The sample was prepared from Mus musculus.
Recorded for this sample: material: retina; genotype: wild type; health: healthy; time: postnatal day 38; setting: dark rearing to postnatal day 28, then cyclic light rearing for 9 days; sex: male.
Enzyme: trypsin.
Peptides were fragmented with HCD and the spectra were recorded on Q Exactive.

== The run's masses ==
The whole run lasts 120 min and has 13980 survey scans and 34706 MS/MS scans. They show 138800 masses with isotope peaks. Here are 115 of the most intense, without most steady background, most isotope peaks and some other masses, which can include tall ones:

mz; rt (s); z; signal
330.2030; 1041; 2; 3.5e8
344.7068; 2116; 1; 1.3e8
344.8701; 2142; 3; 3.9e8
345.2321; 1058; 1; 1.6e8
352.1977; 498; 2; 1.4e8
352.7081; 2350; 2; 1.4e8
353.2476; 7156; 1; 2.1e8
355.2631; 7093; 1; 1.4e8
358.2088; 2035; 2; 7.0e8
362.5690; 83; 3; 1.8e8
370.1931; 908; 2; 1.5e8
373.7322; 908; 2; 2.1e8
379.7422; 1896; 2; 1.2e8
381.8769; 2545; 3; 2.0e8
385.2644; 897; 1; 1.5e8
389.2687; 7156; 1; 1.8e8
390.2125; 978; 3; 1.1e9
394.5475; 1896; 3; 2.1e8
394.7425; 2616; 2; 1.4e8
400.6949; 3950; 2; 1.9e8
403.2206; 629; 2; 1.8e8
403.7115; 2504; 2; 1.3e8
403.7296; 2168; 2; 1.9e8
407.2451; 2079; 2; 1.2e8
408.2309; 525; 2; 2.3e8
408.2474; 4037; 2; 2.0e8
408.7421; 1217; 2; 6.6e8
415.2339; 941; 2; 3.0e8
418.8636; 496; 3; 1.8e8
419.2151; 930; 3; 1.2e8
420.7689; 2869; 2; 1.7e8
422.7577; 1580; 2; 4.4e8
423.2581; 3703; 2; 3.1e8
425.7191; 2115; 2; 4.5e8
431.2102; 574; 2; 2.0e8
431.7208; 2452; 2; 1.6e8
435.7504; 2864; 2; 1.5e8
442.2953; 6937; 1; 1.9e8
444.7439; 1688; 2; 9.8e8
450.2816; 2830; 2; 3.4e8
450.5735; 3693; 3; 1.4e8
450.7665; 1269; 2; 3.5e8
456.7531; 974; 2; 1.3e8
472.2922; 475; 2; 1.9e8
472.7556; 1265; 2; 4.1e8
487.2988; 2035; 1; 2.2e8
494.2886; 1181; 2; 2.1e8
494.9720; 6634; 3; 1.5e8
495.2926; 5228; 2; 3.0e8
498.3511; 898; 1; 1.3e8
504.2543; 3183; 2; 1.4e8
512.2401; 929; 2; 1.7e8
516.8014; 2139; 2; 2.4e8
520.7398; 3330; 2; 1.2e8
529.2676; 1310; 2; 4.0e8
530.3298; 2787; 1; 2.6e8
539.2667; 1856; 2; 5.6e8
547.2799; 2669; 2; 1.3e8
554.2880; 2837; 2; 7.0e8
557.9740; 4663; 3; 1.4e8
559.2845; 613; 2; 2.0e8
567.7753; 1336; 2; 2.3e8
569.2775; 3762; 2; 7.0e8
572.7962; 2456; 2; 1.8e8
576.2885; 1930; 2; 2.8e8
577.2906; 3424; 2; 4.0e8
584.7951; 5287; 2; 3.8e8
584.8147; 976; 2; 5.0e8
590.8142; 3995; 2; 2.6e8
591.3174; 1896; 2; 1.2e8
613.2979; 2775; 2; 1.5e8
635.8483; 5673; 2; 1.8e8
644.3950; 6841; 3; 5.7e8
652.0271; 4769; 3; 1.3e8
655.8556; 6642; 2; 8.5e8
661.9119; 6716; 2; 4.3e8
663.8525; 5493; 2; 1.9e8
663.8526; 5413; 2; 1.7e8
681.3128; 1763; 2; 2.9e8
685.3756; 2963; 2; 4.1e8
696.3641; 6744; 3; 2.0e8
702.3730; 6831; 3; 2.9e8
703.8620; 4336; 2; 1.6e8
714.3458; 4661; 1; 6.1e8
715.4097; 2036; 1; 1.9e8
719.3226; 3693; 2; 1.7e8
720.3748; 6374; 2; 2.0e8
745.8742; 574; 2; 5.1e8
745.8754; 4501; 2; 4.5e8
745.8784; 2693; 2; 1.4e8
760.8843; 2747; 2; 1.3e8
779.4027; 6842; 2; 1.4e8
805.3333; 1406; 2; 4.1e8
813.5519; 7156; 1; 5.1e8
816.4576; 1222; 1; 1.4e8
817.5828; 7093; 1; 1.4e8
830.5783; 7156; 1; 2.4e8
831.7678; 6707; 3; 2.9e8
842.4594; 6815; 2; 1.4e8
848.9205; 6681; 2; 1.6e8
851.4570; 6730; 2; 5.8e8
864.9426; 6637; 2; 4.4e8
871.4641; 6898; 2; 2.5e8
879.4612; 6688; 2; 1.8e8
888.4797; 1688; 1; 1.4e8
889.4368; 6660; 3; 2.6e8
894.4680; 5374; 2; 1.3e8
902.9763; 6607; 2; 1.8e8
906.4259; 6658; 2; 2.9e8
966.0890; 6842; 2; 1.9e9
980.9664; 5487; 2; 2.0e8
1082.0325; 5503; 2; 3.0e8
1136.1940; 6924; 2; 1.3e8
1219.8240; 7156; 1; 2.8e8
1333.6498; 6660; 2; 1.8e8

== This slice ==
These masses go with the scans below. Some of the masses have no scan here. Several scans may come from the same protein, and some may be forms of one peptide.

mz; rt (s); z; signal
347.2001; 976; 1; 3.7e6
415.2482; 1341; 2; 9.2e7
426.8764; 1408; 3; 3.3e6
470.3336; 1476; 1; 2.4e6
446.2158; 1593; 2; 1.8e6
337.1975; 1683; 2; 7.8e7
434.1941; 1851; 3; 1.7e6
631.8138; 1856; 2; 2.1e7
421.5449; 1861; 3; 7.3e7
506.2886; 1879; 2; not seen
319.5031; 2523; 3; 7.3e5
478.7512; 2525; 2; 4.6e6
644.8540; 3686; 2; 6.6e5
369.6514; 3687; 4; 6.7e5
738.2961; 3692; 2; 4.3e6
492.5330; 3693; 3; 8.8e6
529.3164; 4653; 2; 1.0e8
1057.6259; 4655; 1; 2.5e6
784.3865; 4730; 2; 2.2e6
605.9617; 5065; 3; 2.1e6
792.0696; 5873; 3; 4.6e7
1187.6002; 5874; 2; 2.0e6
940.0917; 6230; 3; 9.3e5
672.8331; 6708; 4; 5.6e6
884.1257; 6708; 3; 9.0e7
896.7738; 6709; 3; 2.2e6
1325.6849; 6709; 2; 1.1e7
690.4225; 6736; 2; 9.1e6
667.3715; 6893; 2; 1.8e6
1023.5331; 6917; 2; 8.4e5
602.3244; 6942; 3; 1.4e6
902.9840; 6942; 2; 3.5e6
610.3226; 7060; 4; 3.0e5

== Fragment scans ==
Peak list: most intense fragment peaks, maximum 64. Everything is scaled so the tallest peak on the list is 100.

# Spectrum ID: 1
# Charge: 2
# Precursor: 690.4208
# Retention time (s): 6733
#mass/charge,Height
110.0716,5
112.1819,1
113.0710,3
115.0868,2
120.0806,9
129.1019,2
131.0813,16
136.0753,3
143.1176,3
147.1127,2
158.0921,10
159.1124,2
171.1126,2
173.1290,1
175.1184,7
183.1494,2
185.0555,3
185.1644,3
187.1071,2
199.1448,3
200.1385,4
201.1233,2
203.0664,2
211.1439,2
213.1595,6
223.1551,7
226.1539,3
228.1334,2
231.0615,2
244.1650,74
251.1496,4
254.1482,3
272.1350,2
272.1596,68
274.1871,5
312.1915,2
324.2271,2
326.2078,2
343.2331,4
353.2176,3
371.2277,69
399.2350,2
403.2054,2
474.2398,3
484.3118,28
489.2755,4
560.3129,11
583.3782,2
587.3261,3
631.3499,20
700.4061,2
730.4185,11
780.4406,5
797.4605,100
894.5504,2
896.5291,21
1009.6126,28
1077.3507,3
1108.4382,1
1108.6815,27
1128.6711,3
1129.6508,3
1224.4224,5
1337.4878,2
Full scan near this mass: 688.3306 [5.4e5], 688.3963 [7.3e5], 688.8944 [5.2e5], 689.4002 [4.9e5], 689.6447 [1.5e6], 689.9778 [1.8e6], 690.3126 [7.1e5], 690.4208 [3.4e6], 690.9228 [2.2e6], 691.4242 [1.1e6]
Peak assignments:
a1 131.0813
y1-NH3 158.0921
y1 175.1184
int PL-CO 183.1494
int LV-CO 185.1644
int PL 211.1439
int LV 213.1595
a2 244.1650
b2-H2O 254.1482
y2-NH3 272.1350
b2 272.1596
int PLL 324.2271
a3 343.2331
b3-H2O 353.2176
b3 371.2277
y7^2 399.2350
y3 403.2054
y4 474.2398
b4 484.3118
b5 583.3782
y5 587.3261
y6 700.4061
y7-NH3 780.4406
y7 797.4605
y8 896.5291
y9 1009.6126
y10 1108.6815
Interpretation: [+57.0215]-TLVLVPLLANNR
Assignment confidence: 0.65
Source protein: S-arrestin (Sag, P20443), if the peptide is right

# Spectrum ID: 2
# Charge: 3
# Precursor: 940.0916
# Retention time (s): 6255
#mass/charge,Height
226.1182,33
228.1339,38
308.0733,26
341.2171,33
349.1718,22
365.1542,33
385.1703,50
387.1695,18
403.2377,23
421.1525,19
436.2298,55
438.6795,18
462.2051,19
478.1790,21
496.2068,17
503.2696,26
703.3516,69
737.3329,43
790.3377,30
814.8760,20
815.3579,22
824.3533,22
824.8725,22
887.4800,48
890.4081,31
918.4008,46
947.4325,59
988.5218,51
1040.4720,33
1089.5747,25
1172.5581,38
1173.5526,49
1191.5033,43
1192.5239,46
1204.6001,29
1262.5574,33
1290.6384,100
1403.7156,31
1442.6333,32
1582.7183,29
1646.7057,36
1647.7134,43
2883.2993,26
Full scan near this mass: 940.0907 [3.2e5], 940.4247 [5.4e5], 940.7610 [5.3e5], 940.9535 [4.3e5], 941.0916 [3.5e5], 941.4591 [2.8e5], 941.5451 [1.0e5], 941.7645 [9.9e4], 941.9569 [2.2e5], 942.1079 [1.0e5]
Peak assignments:
b2 228.1339
y3 349.1718
int PSAE 385.1703
y6-NH3^2 387.1695
b4 436.2298
y4 496.2068
y6 790.3377
y14-NH3^2 815.3579
b8 890.4081
y7 918.4008
b9 947.4325
b11 1172.5581
b11 isotope 1173.5526
y9 1191.5033
y10 1262.5574
y14-CH4SO 1582.7183
y14 1646.7057
y14 isotope 1647.7134
Interpretation: VQHAPPEMGPQPSAEASWQFFM[+15.9949]SDK
Assignment confidence: 0.90
Source protein: S-arrestin (Sag, P20443)

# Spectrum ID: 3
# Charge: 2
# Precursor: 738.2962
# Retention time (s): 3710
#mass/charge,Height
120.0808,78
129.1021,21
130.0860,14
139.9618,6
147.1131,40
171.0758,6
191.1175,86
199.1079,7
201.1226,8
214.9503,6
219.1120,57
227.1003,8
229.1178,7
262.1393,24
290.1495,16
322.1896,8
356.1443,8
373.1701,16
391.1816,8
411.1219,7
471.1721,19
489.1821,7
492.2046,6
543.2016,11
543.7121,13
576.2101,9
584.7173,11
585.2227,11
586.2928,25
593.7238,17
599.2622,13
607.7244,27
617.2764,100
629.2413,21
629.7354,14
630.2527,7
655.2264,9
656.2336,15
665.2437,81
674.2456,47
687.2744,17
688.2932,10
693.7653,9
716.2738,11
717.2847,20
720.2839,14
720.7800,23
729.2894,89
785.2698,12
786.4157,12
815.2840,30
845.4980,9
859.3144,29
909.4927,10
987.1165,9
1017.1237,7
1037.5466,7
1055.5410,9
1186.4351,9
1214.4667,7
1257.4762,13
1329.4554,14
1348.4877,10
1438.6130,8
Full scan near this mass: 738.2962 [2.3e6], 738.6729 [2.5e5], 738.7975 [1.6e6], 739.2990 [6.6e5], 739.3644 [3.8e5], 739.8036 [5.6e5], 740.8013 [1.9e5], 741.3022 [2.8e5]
Peak assignments:
F immonium 120.0808
y1-H2O 129.1021
y1-NH3 130.0860
y1 147.1131
a2 191.1175
int PE-CO 199.1079
int DI-CO 201.1226
b2 219.1120
int PE 227.1003
int DI 229.1178
y2 262.1393
b3 290.1495
int PEE 356.1443
y3-H2O 373.1701
y3 391.1816
int PEED 471.1721
b5 492.2046
y10-H2O^2 584.7173
y10-H2O^2 isotope 585.2227
y10^2 593.7238
y5-H2O 599.2622
y5 617.2764
y11^2 629.2413
y12-H2O^2 693.7653
prec-H2O^2 729.2894
b8 859.3144
y10 1186.4351
y11 1257.4762
Interpretation: AFASDITDPEEDK, carrying a calcium ion in place of two protons (+37.947 Da) at an undetermined site
Assignment confidence: 0.90
Source protein: S-arrestin (Sag, P20443)

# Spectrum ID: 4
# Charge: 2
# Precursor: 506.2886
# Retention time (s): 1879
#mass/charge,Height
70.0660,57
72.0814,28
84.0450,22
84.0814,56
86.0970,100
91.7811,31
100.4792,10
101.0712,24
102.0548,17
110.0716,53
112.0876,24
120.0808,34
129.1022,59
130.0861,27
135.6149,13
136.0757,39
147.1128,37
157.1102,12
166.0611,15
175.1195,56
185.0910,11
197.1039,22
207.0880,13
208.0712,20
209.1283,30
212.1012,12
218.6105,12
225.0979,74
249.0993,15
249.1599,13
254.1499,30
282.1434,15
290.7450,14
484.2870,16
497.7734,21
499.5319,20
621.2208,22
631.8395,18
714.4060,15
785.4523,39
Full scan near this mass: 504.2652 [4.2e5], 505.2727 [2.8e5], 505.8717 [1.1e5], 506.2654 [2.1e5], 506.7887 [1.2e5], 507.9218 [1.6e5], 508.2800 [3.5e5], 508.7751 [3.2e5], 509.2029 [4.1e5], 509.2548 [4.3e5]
Peak assignments: none
Interpretation: unassigned

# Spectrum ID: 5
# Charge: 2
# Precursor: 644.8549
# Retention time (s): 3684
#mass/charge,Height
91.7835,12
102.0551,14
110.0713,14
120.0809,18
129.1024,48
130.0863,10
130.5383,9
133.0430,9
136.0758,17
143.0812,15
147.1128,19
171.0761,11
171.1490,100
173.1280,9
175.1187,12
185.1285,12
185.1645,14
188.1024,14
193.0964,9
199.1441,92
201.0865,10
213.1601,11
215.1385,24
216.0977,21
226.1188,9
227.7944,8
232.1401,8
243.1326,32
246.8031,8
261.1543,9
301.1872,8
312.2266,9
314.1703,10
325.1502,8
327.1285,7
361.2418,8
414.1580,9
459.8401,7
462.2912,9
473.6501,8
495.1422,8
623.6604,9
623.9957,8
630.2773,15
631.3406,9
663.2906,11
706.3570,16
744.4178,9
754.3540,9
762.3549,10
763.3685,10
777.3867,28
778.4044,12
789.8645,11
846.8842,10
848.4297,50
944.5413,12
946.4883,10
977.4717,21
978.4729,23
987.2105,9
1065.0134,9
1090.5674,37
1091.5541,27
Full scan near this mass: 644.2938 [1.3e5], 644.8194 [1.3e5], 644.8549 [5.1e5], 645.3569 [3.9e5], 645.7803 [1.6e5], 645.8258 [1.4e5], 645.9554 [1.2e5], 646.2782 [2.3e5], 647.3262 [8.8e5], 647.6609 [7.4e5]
Peak assignments:
E immonium 102.0551
y1-H2O 129.1024
y1-NH3 130.0863
y1 147.1128
a2 171.1490
b2 199.1441
b3 312.2266
int LEA 314.1703
y3 361.2418
y4 462.2912
y6 706.3570
y7 777.3867
y8 848.4297
y9 977.4717
y9 isotope 978.4729
y10 1090.5674
Interpretation: VVLEAADETTLK
Assignment confidence: 0.99
Source protein: Putative peptidyl-tRNA hydrolase PTRHD1 (Ptrhd1, D3Z4S3)

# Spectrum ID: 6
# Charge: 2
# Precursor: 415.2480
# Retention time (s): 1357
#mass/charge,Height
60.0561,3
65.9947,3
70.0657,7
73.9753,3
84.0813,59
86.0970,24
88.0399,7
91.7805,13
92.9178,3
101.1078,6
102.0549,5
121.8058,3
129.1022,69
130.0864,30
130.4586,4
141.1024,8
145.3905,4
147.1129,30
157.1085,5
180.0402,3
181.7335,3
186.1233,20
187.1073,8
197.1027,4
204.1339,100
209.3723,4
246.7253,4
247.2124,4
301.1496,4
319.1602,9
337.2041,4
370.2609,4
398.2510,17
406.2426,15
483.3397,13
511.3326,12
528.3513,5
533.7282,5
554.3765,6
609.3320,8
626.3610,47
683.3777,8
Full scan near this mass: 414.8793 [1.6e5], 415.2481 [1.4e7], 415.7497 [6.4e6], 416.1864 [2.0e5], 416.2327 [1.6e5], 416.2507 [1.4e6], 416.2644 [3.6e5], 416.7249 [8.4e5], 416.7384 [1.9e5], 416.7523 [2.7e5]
Peak assignments:
K-NH3 immonium 84.0813
L/I immonium 86.0970
D immonium 88.0399
K immonium 101.1078
y1-H2O 129.1022
y1-NH3 130.0864
y1 147.1129
y2-H2O 186.1233
y2-NH3 187.1073
b2-NH3 197.1027
y2 204.1339
y3-H2O 301.1496
y3 319.1602
b4 398.2510
prec-H2O^2 406.2426
a5 483.3397
b5 511.3326
b6-NH3 609.3320
b6 626.3610
b7 683.3777
Interpretation: RGIALDGK
Assignment confidence: 0.70
Other possibilities: RGLALDGK 0.30
Leucine and isoleucine cannot be told apart here.
Source protein: S-arrestin (Sag, P20443) (or a close relative)

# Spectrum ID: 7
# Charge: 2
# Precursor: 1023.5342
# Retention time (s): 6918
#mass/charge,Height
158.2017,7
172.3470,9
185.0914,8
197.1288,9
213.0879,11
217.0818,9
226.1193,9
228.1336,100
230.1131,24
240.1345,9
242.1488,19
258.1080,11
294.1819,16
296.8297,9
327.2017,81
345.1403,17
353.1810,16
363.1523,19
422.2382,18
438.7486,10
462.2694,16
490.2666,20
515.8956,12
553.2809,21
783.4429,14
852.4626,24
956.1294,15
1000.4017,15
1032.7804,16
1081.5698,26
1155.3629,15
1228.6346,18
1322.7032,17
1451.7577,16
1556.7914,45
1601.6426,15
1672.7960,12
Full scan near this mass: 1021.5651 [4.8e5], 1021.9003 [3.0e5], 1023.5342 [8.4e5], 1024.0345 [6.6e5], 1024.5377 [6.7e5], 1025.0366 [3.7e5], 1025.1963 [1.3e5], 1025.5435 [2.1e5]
Peak assignments:
int PV 197.1288
y2-H2O 217.0818
b2 228.1336
int TQ 230.1131
int QL 242.1488
int QE 258.1080
int PPV 294.1819
b3 327.2017
y3-H2O 345.1403
y3 363.1523
int PPVGA 422.2382
a4 462.2694
b4 490.2666
int PPVGAM 553.2809
b7 783.4429
b12 1228.6346
y15 1556.7914
Interpretation: VQVYPPVGAMSVLTQLQES
Assignment confidence: 0.90
Source protein: S-arrestin (Sag, P20443)

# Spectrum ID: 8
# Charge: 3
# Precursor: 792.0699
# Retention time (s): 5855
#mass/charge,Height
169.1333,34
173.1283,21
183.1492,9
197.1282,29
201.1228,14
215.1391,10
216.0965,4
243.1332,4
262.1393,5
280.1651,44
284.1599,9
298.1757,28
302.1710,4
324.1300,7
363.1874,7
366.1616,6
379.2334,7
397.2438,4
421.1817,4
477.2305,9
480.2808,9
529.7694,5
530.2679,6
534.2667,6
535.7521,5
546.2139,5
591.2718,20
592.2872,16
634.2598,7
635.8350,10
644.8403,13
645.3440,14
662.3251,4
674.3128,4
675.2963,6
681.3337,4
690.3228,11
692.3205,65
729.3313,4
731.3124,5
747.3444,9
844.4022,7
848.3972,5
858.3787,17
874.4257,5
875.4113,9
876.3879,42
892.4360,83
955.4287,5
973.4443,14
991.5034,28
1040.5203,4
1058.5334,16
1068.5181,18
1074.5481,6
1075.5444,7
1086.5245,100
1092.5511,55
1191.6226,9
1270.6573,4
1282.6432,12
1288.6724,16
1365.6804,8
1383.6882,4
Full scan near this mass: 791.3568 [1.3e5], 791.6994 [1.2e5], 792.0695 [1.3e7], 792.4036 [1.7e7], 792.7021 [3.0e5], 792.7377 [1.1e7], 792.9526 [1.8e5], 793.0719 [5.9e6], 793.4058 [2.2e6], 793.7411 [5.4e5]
Peak assignments:
int PV-CO 169.1333
int VT-CO 173.1283
int PV 197.1282
int VT 201.1228
a2 215.1391
int TN 216.0965
b2 243.1332
y2 262.1393
int PVT-H2O 280.1651
int TVT-H2O 284.1599
int PVT 298.1757
int TVT 302.1710
int HGE 324.1300
y3 363.1874
int PVTV 397.2438
int HGEP 421.1817
y4 477.2305
y5 591.2718
b10^2 592.2872
y12-H2O^2 635.8350
y12^2 644.8403
y12^2 isotope 645.3440
a5 662.3251
y6-H2O 674.3128
y6-NH3 675.2963
b5 690.3228
y6 692.3205
b6-H2O 729.3313
b6 747.3444
a7 848.3972
b7-H2O 858.3787
y8-H2O 874.4257
y8-NH3 875.4113
b7 876.3879
y8 892.4360
b8-H2O 955.4287
b8 973.4443
y9 991.5034
a9 1058.5334
b9-H2O 1068.5181
y10-H2O 1074.5481
y10-H2O isotope 1075.5444
b9 1086.5245
y10 1092.5511
y11 1191.6226
y12-H2O 1270.6573
b11 1282.6432
y12 1288.6724
b12-H2O 1365.6804
b12 1383.6882
Interpretation: EIYFHGEPIPVTVTVTNNTDK
Assignment confidence: 0.99
Source protein: S-arrestin (Sag, P20443)

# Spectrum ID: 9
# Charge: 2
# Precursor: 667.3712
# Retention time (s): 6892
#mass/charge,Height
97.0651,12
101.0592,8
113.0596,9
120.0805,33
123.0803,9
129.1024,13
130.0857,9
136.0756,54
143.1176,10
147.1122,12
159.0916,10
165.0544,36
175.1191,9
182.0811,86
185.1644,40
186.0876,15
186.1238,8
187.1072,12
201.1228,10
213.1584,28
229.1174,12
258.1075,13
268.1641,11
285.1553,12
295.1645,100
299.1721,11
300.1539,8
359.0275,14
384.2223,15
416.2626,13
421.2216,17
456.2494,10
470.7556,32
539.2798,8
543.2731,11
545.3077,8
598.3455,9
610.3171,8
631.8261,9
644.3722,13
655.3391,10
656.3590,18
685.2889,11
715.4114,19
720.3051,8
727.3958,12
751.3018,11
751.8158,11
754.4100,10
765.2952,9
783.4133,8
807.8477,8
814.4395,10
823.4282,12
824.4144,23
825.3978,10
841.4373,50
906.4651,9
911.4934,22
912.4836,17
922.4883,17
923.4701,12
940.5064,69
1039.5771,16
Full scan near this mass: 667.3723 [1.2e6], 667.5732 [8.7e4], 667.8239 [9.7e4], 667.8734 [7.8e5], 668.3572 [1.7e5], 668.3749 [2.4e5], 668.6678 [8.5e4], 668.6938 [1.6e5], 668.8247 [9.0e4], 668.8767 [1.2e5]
Peak assignments:
Y immonium 136.0756
y1 182.0811
int VL-CO 185.1644
int AN 186.0876
b2 187.1072
int VE-CO 201.1228
int VL 213.1584
int VE 229.1174
int EQ 258.1075
b3-H2O 268.1641
int ANV 285.1553
y2 295.1645
int IAN 299.1721
int ANVV 384.2223
b5 543.2731
b6 656.3590
b7 727.3958
b8-H2O 823.4282
b8-NH3 824.4144
b8 841.4373
b9-H2O 922.4883
b9 940.5064
b10 1039.5771
Interpretation: VSVEQIANVVLY
Assignment confidence: 0.99
Source protein: S-arrestin (Sag, P20443)

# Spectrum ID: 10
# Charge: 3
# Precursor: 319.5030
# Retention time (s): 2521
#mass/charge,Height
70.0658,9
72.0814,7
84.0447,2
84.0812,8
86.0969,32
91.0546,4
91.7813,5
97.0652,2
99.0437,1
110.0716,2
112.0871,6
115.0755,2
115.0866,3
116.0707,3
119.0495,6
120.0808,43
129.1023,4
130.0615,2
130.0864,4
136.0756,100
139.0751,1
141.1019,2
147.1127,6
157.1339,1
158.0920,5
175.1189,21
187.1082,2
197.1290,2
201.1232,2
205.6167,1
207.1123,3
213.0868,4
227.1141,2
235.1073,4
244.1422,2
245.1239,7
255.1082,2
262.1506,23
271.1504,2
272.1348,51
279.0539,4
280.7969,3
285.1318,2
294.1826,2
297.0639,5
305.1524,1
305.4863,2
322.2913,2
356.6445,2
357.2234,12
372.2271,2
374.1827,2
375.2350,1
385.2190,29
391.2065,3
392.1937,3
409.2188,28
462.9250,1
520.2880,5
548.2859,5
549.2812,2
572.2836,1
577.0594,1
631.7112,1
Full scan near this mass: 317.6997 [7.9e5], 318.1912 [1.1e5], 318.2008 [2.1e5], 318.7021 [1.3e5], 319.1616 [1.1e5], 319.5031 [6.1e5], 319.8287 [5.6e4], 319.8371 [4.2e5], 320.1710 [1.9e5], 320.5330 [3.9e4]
Peak assignments:
L/I immonium 86.0969
R-NH3 immonium 112.0871
F immonium 120.0808
Y immonium 136.0756
y1-NH3 158.0920
y1 175.1189
int FS-CO 207.1123
int FS 235.1073
a2 244.1422
y2-NH3 245.1239
b2-NH3 255.1082
y2 262.1506
b2 272.1348
a3 357.2234
b3 385.2190
y3-H2O 391.2065
y3-NH3 392.1937
y3 409.2188
a4 520.2880
b4 548.2859
y4 572.2836
Interpretation: RDLYFSR
Assignment confidence: 0.99
Source protein: S-arrestin (Sag, P20443)

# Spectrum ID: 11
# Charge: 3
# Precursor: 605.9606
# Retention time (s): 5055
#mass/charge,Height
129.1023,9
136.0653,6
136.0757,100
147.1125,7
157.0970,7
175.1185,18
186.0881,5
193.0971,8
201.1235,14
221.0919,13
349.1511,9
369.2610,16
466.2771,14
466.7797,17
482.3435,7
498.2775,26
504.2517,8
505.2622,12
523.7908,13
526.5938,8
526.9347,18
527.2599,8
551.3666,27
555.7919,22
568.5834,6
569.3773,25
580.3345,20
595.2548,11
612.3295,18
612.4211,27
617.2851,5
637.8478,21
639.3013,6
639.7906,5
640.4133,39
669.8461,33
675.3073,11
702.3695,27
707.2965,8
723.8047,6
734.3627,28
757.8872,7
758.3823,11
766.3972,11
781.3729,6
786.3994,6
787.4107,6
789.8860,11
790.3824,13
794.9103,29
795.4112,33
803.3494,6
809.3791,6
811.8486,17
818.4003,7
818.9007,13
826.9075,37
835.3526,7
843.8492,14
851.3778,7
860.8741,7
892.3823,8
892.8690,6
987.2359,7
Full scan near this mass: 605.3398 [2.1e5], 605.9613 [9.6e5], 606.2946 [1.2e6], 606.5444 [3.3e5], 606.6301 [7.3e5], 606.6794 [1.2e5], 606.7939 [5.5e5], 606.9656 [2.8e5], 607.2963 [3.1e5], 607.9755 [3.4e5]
Peak assignments:
Y immonium 136.0757
y1 175.1185
a2 193.0971
b2 221.0919
b3 349.1511
y8-CH4SO^2 466.2771
y8^2 498.2775
y9-CH4SO^2 523.7908
y9^2 555.7919
y10-CH4SO^2 580.3345
y10^2 612.3295
y11-CH4SO^2 637.8478
y11^2 669.8461
y12-CH4SO^2 702.3695
y12^2 734.3627
y13-NH3^2 789.8860
y13-NH3^2 isotope 790.3824
y14-CH4SO^2 794.9103
y14-CH4SO^2 isotope 795.4112
y14-NH3^2 818.4003
y14-NH3^2 isotope 818.9007
y14^2 826.9075
Interpretation: YGQEDIDVM[+15.9949]GLTFRR
Assignment confidence: 0.99
Source protein: S-arrestin (Sag, P20443)

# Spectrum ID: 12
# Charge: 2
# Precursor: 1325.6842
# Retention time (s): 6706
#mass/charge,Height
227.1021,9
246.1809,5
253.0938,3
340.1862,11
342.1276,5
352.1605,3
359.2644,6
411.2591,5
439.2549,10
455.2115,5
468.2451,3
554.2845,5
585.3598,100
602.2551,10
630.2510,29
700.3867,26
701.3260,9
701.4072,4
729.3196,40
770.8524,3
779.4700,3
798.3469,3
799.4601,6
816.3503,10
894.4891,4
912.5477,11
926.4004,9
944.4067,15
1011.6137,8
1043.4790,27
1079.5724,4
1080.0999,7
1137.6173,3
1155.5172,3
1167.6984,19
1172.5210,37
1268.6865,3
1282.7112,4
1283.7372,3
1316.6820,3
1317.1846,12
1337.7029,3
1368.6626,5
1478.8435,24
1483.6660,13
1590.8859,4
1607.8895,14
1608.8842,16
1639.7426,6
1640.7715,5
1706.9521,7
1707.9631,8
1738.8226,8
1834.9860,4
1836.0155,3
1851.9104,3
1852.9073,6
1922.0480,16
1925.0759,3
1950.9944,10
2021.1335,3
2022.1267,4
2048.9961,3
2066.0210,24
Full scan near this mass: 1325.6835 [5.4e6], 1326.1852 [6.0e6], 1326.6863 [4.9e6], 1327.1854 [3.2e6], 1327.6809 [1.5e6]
Peak assignments:
int EP 227.1021
y2 246.1809
int DH 253.0938
int PEL 340.1862
int DPE 342.1276
int VDH 352.1605
y3 359.2644
int PELV 439.2549
int DPEL 455.2115
int PVDGV 468.2451
y5 585.3598
a5 602.2551
b5 630.2510
y6 700.3867
a6 701.3260
b6 729.3196
b14^2 770.8524
b7-H2O 798.3469
y7 799.4601
b7 816.3503
y8 912.5477
b8-H2O 926.4004
b8 944.4067
y9 1011.6137
b9 1043.4790
y11 1167.6984
b10 1172.5210
y12 1282.7112
prec-H2O^2 1316.6820
y14 1478.8435
b13 1483.6660
y15 1607.8895
y15 isotope 1608.8842
b15 1639.7426
y16 1706.9521
y16 isotope 1707.9631
b16 1738.8226
b17 1851.9104
b17 isotope 1852.9073
y18 1922.0480
b18 1950.9944
y19 2021.1335
y19 isotope 2022.1267
b19-NH3 2048.9961
b19 2066.0210
Interpretation: DYVDHVSQVEPVDGVVLVDPELVK
Assignment confidence: 0.99
Source protein: S-arrestin (Sag, P20443)

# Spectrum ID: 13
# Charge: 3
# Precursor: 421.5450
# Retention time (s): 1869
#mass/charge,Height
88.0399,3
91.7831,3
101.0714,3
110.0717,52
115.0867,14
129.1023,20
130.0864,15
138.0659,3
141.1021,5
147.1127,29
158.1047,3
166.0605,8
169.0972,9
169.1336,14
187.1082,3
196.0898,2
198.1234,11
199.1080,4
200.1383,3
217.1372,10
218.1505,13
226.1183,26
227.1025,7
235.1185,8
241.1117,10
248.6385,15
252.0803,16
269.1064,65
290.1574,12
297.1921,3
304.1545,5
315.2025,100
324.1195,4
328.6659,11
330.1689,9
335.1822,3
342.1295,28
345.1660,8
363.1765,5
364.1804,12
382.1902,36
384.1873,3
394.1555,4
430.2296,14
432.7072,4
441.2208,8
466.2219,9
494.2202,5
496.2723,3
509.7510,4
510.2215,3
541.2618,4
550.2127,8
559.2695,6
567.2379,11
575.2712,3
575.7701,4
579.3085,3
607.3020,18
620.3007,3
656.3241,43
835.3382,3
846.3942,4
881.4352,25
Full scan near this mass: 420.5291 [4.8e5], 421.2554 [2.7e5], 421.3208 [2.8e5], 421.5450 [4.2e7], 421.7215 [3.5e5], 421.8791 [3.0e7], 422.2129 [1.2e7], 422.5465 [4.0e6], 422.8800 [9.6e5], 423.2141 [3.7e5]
Peak assignments:
D immonium 88.0399
Q immonium 101.0714
H immonium 110.0717
y1-H2O 129.1023
y1-NH3 130.0864
int PA-CO 141.1021
y1 147.1127
y3^2 158.1047
int PA 169.0972
int PQ-CO 198.1234
int PE-CO 199.1080
y2-H2O 200.1383
a2 217.1372
y2 218.1505
int PQ 226.1183
int PE 227.1025
int HP 235.1185
int MH-CO 241.1117
int MH 269.1064
y3-H2O 297.1921
b5^2 304.1545
y3 315.2025
int PED-H2O 324.1195
y6^2 328.6659
int PED 342.1295
int HPQ 363.1765
b3-H2O 364.1804
b3 382.1902
y4 430.2296
y8-NH3^2 432.7072
y8^2 441.2208
int MHPQ 494.2202
y9^2 509.7510
int PEDPA 510.2215
y5-H2O 541.2618
y5 559.2695
int PQPED 567.2379
y10^2 575.2712
y10^2 isotope 575.7701
a5 579.3085
b5 607.3020
y6 656.3241
y8 881.4352
Interpretation: LMHPQPEDPAK
Assignment confidence: 0.99
Source protein: S-arrestin (Sag, P20443)

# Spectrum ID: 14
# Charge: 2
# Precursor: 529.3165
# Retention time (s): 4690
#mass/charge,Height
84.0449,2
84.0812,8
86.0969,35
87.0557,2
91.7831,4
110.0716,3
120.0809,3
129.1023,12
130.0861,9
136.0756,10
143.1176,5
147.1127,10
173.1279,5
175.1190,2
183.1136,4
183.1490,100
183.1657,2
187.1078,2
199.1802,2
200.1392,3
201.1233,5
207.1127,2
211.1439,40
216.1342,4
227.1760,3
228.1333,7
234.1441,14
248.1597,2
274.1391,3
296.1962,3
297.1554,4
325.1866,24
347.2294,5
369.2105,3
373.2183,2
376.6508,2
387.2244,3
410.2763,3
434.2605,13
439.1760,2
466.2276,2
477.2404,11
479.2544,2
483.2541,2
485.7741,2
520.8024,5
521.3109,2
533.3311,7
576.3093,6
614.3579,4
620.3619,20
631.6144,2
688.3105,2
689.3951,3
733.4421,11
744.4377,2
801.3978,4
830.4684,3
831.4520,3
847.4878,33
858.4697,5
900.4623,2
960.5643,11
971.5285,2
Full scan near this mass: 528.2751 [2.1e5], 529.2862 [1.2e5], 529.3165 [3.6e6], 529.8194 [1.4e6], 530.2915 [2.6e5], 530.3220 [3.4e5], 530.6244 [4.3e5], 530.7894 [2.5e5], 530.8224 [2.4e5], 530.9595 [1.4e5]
Peak assignments:
K-NH3 immonium 84.0812
L/I immonium 86.0969
N immonium 87.0557
y1-H2O 129.1023
y1-NH3 130.0861
y1 147.1127
int LS-CO 173.1279
int LS-H2O 183.1136
a2 183.1490
int SV 187.1078
int LN-CO 200.1392
int LS 201.1233
b2 211.1439
y2-H2O 216.1342
int LN 228.1333
y2 234.1441
int SVS 274.1391
b3 325.1866
y3 347.2294
int LSVS 387.2244
y4 434.2605
prec-NH3^2 520.8024
y5 533.3311
y6 620.3619
y7 733.4421
y8-NH3 830.4684
y8 847.4878
y9 960.5643
Interpretation: PLNLSVSLSK
Assignment confidence: 0.99
Source protein: S-arrestin (Sag, P20443)

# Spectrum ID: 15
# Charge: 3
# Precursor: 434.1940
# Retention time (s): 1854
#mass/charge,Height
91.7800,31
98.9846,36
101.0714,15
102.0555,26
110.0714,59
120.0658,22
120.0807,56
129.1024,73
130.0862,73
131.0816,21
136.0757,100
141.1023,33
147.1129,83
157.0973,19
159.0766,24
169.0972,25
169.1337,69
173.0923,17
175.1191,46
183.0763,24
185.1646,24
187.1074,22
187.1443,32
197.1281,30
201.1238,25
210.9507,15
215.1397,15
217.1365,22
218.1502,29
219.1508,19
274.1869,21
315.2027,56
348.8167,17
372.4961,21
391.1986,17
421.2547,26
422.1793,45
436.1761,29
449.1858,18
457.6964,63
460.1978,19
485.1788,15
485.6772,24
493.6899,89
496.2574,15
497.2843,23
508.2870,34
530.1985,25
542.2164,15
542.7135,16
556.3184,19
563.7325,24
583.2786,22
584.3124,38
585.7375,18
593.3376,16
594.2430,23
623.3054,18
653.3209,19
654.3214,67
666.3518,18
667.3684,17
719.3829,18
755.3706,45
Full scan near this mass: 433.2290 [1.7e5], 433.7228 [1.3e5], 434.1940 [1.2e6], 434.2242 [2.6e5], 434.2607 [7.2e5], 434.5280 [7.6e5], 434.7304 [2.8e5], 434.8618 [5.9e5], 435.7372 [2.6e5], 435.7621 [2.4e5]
Compared with scan 13, the neutral mass is about 37.95 Da heavier. The peaks in common include scan 13's y1, y2 and y3. Moved by the same mass, divided by the ion's charge: scan 13's y8^2 to 460.1978, y10^2 to 594.2430.
Peak assignments:
Q immonium 101.0714
H immonium 110.0714
y1-H2O 129.1024
y1-NH3 130.0862
y1 147.1129
y2-NH3 201.1238
a2 217.1365
y2 218.1502
y3 315.2027
b7^2 436.1761
y8^2 460.1978
b8-NH3^2 485.1788
b8^2 493.6899
b9^2 542.2164
b9^2 isotope 542.7135
y10-NH3^2 585.7375
y10^2 594.2430
Interpretation: LMHPQPEDPAK with a calcium ion in place of two protons (+37.947 Da) (unlocalised)
Assignment confidence: 0.90
Source protein: S-arrestin (Sag, P20443)

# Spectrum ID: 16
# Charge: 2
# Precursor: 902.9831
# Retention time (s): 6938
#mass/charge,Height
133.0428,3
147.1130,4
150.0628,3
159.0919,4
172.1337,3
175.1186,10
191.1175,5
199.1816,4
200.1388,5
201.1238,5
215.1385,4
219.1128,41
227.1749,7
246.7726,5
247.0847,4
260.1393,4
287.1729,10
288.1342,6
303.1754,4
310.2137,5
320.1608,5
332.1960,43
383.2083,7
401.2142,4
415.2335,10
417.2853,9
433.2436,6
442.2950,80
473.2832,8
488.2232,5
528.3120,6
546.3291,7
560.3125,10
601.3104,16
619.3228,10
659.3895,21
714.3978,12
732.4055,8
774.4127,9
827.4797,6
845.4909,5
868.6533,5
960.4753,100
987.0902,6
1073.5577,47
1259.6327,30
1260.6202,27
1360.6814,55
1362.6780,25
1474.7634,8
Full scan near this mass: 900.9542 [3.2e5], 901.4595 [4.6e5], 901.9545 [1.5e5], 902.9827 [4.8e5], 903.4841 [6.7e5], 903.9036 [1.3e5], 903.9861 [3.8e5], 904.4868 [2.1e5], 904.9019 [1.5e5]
Peak assignments:
W immonium 159.0919
y1 175.1186
a2 191.1175
int LI-CO 199.1816
int IT 215.1385
b2 219.1128
int LI 227.1749
int TW-CO 260.1393
int TW 288.1342
y2 303.1754
b3 332.1960
y4 473.2832
b5-H2O 528.3120
b5 546.3291
y5 560.3125
y6 659.3895
b6-H2O 714.3978
b6 732.4055
y7 774.4127
b7-H2O 827.4797
b7 845.4909
y9 960.4753
y10 1073.5577
y11 1259.6327
y12 1360.6814
Interpretation: FALITWIGEDVSGLQR
Assignment confidence: 0.99
Source protein: Coactosin-like protein (Cotl1, Q9CQI6)

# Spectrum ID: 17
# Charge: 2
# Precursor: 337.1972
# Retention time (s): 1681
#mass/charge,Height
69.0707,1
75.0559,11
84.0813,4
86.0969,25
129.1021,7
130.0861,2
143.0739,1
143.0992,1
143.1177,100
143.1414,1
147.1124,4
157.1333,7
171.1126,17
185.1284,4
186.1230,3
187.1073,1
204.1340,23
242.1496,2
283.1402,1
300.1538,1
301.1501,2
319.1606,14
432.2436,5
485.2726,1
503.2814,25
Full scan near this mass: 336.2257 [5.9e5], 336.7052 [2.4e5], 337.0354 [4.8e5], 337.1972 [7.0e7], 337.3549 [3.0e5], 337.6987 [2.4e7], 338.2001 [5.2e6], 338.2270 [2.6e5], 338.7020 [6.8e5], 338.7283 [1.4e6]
Peak assignments:
K-NH3 immonium 84.0813
L/I immonium 86.0969
y1-H2O 129.1021
y1-NH3 130.0861
a2 143.1177
y1 147.1124
int IA-CO 157.1333
b2 171.1126
int IA 185.1284
y2-H2O 186.1230
y2-NH3 187.1073
y2 204.1340
b3 242.1496
int ALD 300.1538
y3-H2O 301.1501
y3 319.1606
y4 432.2436
y5-H2O 485.2726
y5 503.2814
Interpretation: GIALDGK
Assignment confidence: 0.70
Other possibilities: GLALDGK 0.30
Leucine and isoleucine cannot be told apart here.
Source protein: S-arrestin (Sag, P20443) (or a close relative)

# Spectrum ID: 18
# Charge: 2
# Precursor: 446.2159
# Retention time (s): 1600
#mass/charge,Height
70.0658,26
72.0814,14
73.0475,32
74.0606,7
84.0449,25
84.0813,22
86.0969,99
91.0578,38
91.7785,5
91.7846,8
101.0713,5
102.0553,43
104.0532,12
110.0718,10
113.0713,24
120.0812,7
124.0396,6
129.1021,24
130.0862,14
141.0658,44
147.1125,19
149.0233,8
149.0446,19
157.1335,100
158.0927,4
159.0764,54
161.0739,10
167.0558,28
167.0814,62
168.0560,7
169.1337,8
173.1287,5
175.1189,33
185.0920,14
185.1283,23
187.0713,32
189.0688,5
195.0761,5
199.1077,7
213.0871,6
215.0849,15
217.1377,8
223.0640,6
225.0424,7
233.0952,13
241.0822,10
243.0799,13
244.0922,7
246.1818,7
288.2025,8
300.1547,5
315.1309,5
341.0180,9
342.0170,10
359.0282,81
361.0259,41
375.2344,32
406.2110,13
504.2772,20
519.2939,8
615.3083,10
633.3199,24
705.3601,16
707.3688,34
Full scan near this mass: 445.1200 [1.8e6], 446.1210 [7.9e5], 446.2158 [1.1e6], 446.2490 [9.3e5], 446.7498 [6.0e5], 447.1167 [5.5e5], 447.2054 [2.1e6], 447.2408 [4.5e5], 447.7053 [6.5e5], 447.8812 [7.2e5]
Peak assignments:
V immonium 72.0814
E-H2O immonium 84.0449
K-NH3 immonium 84.0813
L/I immonium 86.0969
E immonium 102.0553
y1-H2O 129.1021
y1-NH3 130.0862
y1 147.1125
a2 159.0764
b2 187.0713
b3 244.0922
y2 246.1818
int GEI 300.1547
y3 406.2110
y4 519.2939
y6 705.3601
Interpretation: GEGEIC[+57.0215]VK
Assignment confidence: 0.99
Source protein: Long-chain-fatty-acid--CoA ligase 6 (Acsl6, Q91WC3)

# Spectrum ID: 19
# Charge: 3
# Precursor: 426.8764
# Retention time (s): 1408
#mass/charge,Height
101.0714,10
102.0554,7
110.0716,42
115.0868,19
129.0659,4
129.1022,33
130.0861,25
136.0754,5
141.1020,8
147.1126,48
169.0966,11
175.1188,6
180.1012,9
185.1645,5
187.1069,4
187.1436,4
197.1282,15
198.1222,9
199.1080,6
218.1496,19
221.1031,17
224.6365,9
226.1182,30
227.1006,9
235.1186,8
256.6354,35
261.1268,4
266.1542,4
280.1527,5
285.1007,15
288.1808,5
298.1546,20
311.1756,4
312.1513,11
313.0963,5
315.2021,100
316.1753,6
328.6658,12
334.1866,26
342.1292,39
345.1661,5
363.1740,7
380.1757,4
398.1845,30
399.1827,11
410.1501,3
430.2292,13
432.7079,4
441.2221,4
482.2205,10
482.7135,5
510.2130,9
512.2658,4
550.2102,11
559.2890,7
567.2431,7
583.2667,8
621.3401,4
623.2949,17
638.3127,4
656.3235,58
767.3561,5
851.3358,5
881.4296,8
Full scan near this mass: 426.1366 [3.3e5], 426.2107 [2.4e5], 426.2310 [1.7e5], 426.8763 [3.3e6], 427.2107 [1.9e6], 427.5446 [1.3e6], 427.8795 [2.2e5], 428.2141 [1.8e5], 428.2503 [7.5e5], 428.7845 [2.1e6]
Against scan 13, this peptide measures about 15.99 Da heavier. Shared peaks include that scan's y1, y2, y3, y4, y6, y6^2, y8 and y8^2. Shifted by that mass, divided by the ion's charge: scan 13's b3 to 398.1845, b5 to 623.2949, b5^2 to 312.1513, y10^2 to 583.2667.
Peak assignments:
Q immonium 101.0714
E immonium 102.0554
H immonium 110.0716
y1-H2O 129.1022
y1-NH3 130.0861
int PA-CO 141.1020
y1 147.1126
int PA 169.0966
b2-CH4SO 197.1282
int PQ-CO 198.1222
int PE-CO 199.1080
y2 218.1496
int PQ 226.1182
int PE 227.1006
int HP 235.1186
b2 261.1268
int M[+15.9949]H 285.1007
b5^2 312.1513
y3 315.2021
y6^2 328.6658
b3-CH4SO 334.1866
int PED 342.1292
int HPQ 363.1740
b3-H2O 380.1757
b3 398.1845
y4 430.2292
y8-NH3^2 432.7079
y8^2 441.2221
b8^2 482.7135
int M[+15.9949]HPQ 510.2130
int PQPED 567.2431
y10^2 583.2667
b5 623.2949
y6-H2O 638.3127
y6 656.3235
y7-NH3 767.3561
y8 881.4296
Interpretation: LM[+15.9949]HPQPEDPAK
Assignment confidence: 0.99
Source protein: S-arrestin (Sag, P20443)

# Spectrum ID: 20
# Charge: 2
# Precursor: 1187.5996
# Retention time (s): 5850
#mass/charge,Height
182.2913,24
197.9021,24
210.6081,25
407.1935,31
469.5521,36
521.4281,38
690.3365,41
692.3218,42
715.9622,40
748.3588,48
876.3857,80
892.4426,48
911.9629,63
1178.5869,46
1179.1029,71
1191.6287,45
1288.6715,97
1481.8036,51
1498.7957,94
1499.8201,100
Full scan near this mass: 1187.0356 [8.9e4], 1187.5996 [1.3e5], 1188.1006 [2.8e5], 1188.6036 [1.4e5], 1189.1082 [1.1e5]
Same neutral mass as scan 8, in a different charge state and at about the same time. Recurring here: scan 8's b5, b7, y6, y8, y11 and y12.
Peak assignments:
b5 690.3365
y6 692.3218
b7 876.3857
y8 892.4426
prec-H2O^2 1178.5869
prec-NH3^2 1179.1029
y11 1191.6287
y12 1288.6715
y14-NH3 1481.8036
y14 1498.7957
Interpretation: EIYFHGEPIPVTVTVTNNTDK
Assignment confidence: 0.90
Source protein: S-arrestin (Sag, P20443)

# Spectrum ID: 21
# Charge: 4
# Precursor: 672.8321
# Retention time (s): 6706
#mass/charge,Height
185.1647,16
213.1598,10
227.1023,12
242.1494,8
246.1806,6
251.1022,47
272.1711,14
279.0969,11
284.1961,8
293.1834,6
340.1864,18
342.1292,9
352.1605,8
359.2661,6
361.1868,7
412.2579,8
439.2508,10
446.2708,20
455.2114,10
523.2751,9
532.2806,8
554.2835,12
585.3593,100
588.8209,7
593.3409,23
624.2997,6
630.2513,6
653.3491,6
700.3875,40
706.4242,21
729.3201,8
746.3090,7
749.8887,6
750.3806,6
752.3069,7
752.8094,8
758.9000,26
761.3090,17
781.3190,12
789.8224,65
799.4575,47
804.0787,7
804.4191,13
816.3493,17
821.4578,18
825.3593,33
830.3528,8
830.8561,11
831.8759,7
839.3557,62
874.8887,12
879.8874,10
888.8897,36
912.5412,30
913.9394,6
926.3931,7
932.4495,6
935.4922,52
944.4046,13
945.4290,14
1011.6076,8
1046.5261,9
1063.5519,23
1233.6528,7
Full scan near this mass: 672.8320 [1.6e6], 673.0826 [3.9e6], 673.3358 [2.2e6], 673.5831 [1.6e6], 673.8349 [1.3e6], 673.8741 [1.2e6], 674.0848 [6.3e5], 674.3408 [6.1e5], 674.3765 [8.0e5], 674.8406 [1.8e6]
Against scan 12, the neutral mass is about 37.95 Da heavier. Recurring here: that scan's b8, y2, y3, y5, y6, y7, y8 and y9. Shifted by that mass, divided by the ion's charge: scan 12's b14^2 to 789.8224.
Peak assignments:
int VL-CO 185.1647
int VL 213.1598
int PE 227.1023
y2 246.1806
a2 251.1022
b2 279.0969
y5^2 293.1834
int PEL 340.1864
int DPE 342.1292
int VDH 352.1605
y3 359.2661
int PELV 439.2508
int DPEL 455.2114
y5 585.3593
b5 630.2513
y6 700.3875
b6 729.3201
b13-H2O^2 752.3069
b13-H2O^2 isotope 752.8094
b13^2 761.3090
b14^2 789.8224
y7 799.4575
y22^3 804.0787
y22^3 isotope 804.4191
b7 816.3493
b15-H2O^2 830.3528
b15-H2O^2 isotope 830.8561
b15^2 839.3557
b16-H2O^2 879.8874
b16^2 888.8897
y8 912.5412
b8-H2O 926.3931
b8 944.4046
b17^2 945.4290
y9 1011.6076
Interpretation: DYVDHVSQVEPVDGVVLVDPELVK plus a calcium ion in place of two protons (+37.947 Da), site not determined
Assignment confidence: 0.90
Source protein: S-arrestin (Sag, P20443)

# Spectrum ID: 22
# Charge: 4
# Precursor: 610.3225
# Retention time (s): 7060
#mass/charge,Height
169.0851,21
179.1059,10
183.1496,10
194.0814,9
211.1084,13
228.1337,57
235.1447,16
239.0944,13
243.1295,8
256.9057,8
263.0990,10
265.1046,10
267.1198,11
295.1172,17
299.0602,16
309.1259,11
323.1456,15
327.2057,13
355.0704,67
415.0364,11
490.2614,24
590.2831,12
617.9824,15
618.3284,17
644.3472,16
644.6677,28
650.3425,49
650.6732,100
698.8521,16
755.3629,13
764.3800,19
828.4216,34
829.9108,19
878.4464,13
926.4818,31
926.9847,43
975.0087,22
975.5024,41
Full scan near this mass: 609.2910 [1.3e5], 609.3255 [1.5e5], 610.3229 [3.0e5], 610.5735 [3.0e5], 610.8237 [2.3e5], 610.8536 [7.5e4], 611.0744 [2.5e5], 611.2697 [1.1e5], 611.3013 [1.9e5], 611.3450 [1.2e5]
Peak assignments:
b2-NH3 211.1084
b2 228.1337
b3 327.2057
b4 490.2614
y6 755.3629
y13^2 764.3800
y15^2 828.4216
y17^2 926.4818
y17^2 isotope 926.9847
y18^2 975.0087
y18^2 isotope 975.5024
Interpretation: VQVYPPVGAMSVLTQLQESLLK plus a calcium ion in place of two protons (+37.947 Da), site not determined
Assignment confidence: 0.40
Source protein: S-arrestin (Sag, P20443), if the peptide is right

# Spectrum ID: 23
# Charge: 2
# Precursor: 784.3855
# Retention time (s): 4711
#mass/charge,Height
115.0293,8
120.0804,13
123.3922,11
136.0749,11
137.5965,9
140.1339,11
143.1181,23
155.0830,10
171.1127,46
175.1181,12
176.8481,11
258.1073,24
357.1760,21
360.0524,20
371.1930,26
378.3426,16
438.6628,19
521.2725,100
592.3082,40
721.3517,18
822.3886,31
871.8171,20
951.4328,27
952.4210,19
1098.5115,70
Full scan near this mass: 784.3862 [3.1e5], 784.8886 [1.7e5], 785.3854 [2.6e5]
Peak assignments:
F immonium 120.0804
Y immonium 136.0749
a2 143.1181
int PG 155.0830
b2 171.1127
int AEG 258.1073
b4 357.1760
int AEGI 371.1930
y5 521.2725
y6 592.3082
y7 721.3517
y8 822.3886
y9 951.4328
y10 1098.5115
Interpretation: VAEGIFETEAPGGYK
Assignment confidence: 0.99
Source protein: Glyoxalase domain-containing protein 4 (Glod4, Q9CPV4)

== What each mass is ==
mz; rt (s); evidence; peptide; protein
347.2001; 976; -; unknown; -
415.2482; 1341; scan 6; RGIALDGK (I or L uncertain); Sag (or a close relative)
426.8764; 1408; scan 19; LM[+15.9949]HPQPEDPAK; Sag
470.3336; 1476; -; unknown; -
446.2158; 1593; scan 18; GEGEIC[+57.0215]VK; Acsl6
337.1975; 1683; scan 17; GIALDGK (I or L uncertain); Sag (or a close relative)
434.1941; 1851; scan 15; LMHPQPEDPAK + a calcium ion in place of two protons (+37.947 Da) (site open); Sag
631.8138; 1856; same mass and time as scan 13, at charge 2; LMHPQPEDPAK; Sag
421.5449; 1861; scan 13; LMHPQPEDPAK; Sag
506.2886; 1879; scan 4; unknown; -
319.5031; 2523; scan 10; RDLYFSR; Sag
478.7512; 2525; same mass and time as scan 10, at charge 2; RDLYFSR; Sag
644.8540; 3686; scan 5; VVLEAADETTLK; Ptrhd1
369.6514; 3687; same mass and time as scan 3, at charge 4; AFASDITDPEEDK plus a calcium ion in place of two protons (+37.947 Da), site not determined; Sag
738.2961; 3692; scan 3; AFASDITDPEEDK + a calcium ion in place of two protons (+37.947 Da) (site open); Sag
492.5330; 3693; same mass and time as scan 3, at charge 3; AFASDITDPEEDK with a calcium ion in place of two protons (+37.947 Da) (unlocalised); Sag
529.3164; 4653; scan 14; PLNLSVSLSK; Sag
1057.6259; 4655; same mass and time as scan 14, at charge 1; PLNLSVSLSK; Sag
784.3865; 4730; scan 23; VAEGIFETEAPGGYK; Glod4
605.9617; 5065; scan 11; YGQEDIDVM[+15.9949]GLTFRR; Sag
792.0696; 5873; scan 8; EIYFHGEPIPVTVTVTNNTDK; Sag
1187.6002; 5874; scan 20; EIYFHGEPIPVTVTVTNNTDK; Sag
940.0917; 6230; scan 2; VQHAPPEMGPQPSAEASWQFFM[+15.9949]SDK; Sag
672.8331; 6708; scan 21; DYVDHVSQVEPVDGVVLVDPELVK, carrying a calcium ion in place of two protons (+37.947 Da) at an undetermined site; Sag
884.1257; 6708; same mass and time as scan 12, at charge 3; DYVDHVSQVEPVDGVVLVDPELVK; Sag
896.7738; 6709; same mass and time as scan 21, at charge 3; DYVDHVSQVEPVDGVVLVDPELVK plus a calcium ion in place of two protons (+37.947 Da), site not determined; Sag
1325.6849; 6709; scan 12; DYVDHVSQVEPVDGVVLVDPELVK; Sag
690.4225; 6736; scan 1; [+57.0215]-TLVLVPLLANNR (uncertain); Sag, if the peptide is right
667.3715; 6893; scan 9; VSVEQIANVVLY; Sag
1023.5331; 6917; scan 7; VQVYPPVGAMSVLTQLQES; Sag
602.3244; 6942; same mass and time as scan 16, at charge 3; FALITWIGEDVSGLQR; Cotl1
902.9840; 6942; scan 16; FALITWIGEDVSGLQR; Cotl1
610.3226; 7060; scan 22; VQVYPPVGAMSVLTQLQESLLK with a calcium ion in place of two protons (+37.947 Da); the site is not settled (only a guess); Sag, if the peptide is right

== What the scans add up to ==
- Scans 2, 3, 6, 7, 8, 9, 10, 11, 12, 13, 14, 15, 17, 19, 20 and 21: 12 peptides of S-arrestin (Sag, P20443). These scans cover residues 31-54, 68-107, 152-164, 178-233, 240-251, 292-299 and 356-366 of its 403 residues. 2 of the peptides could also come from a close relative. Scans 1 and 22 may belong here too.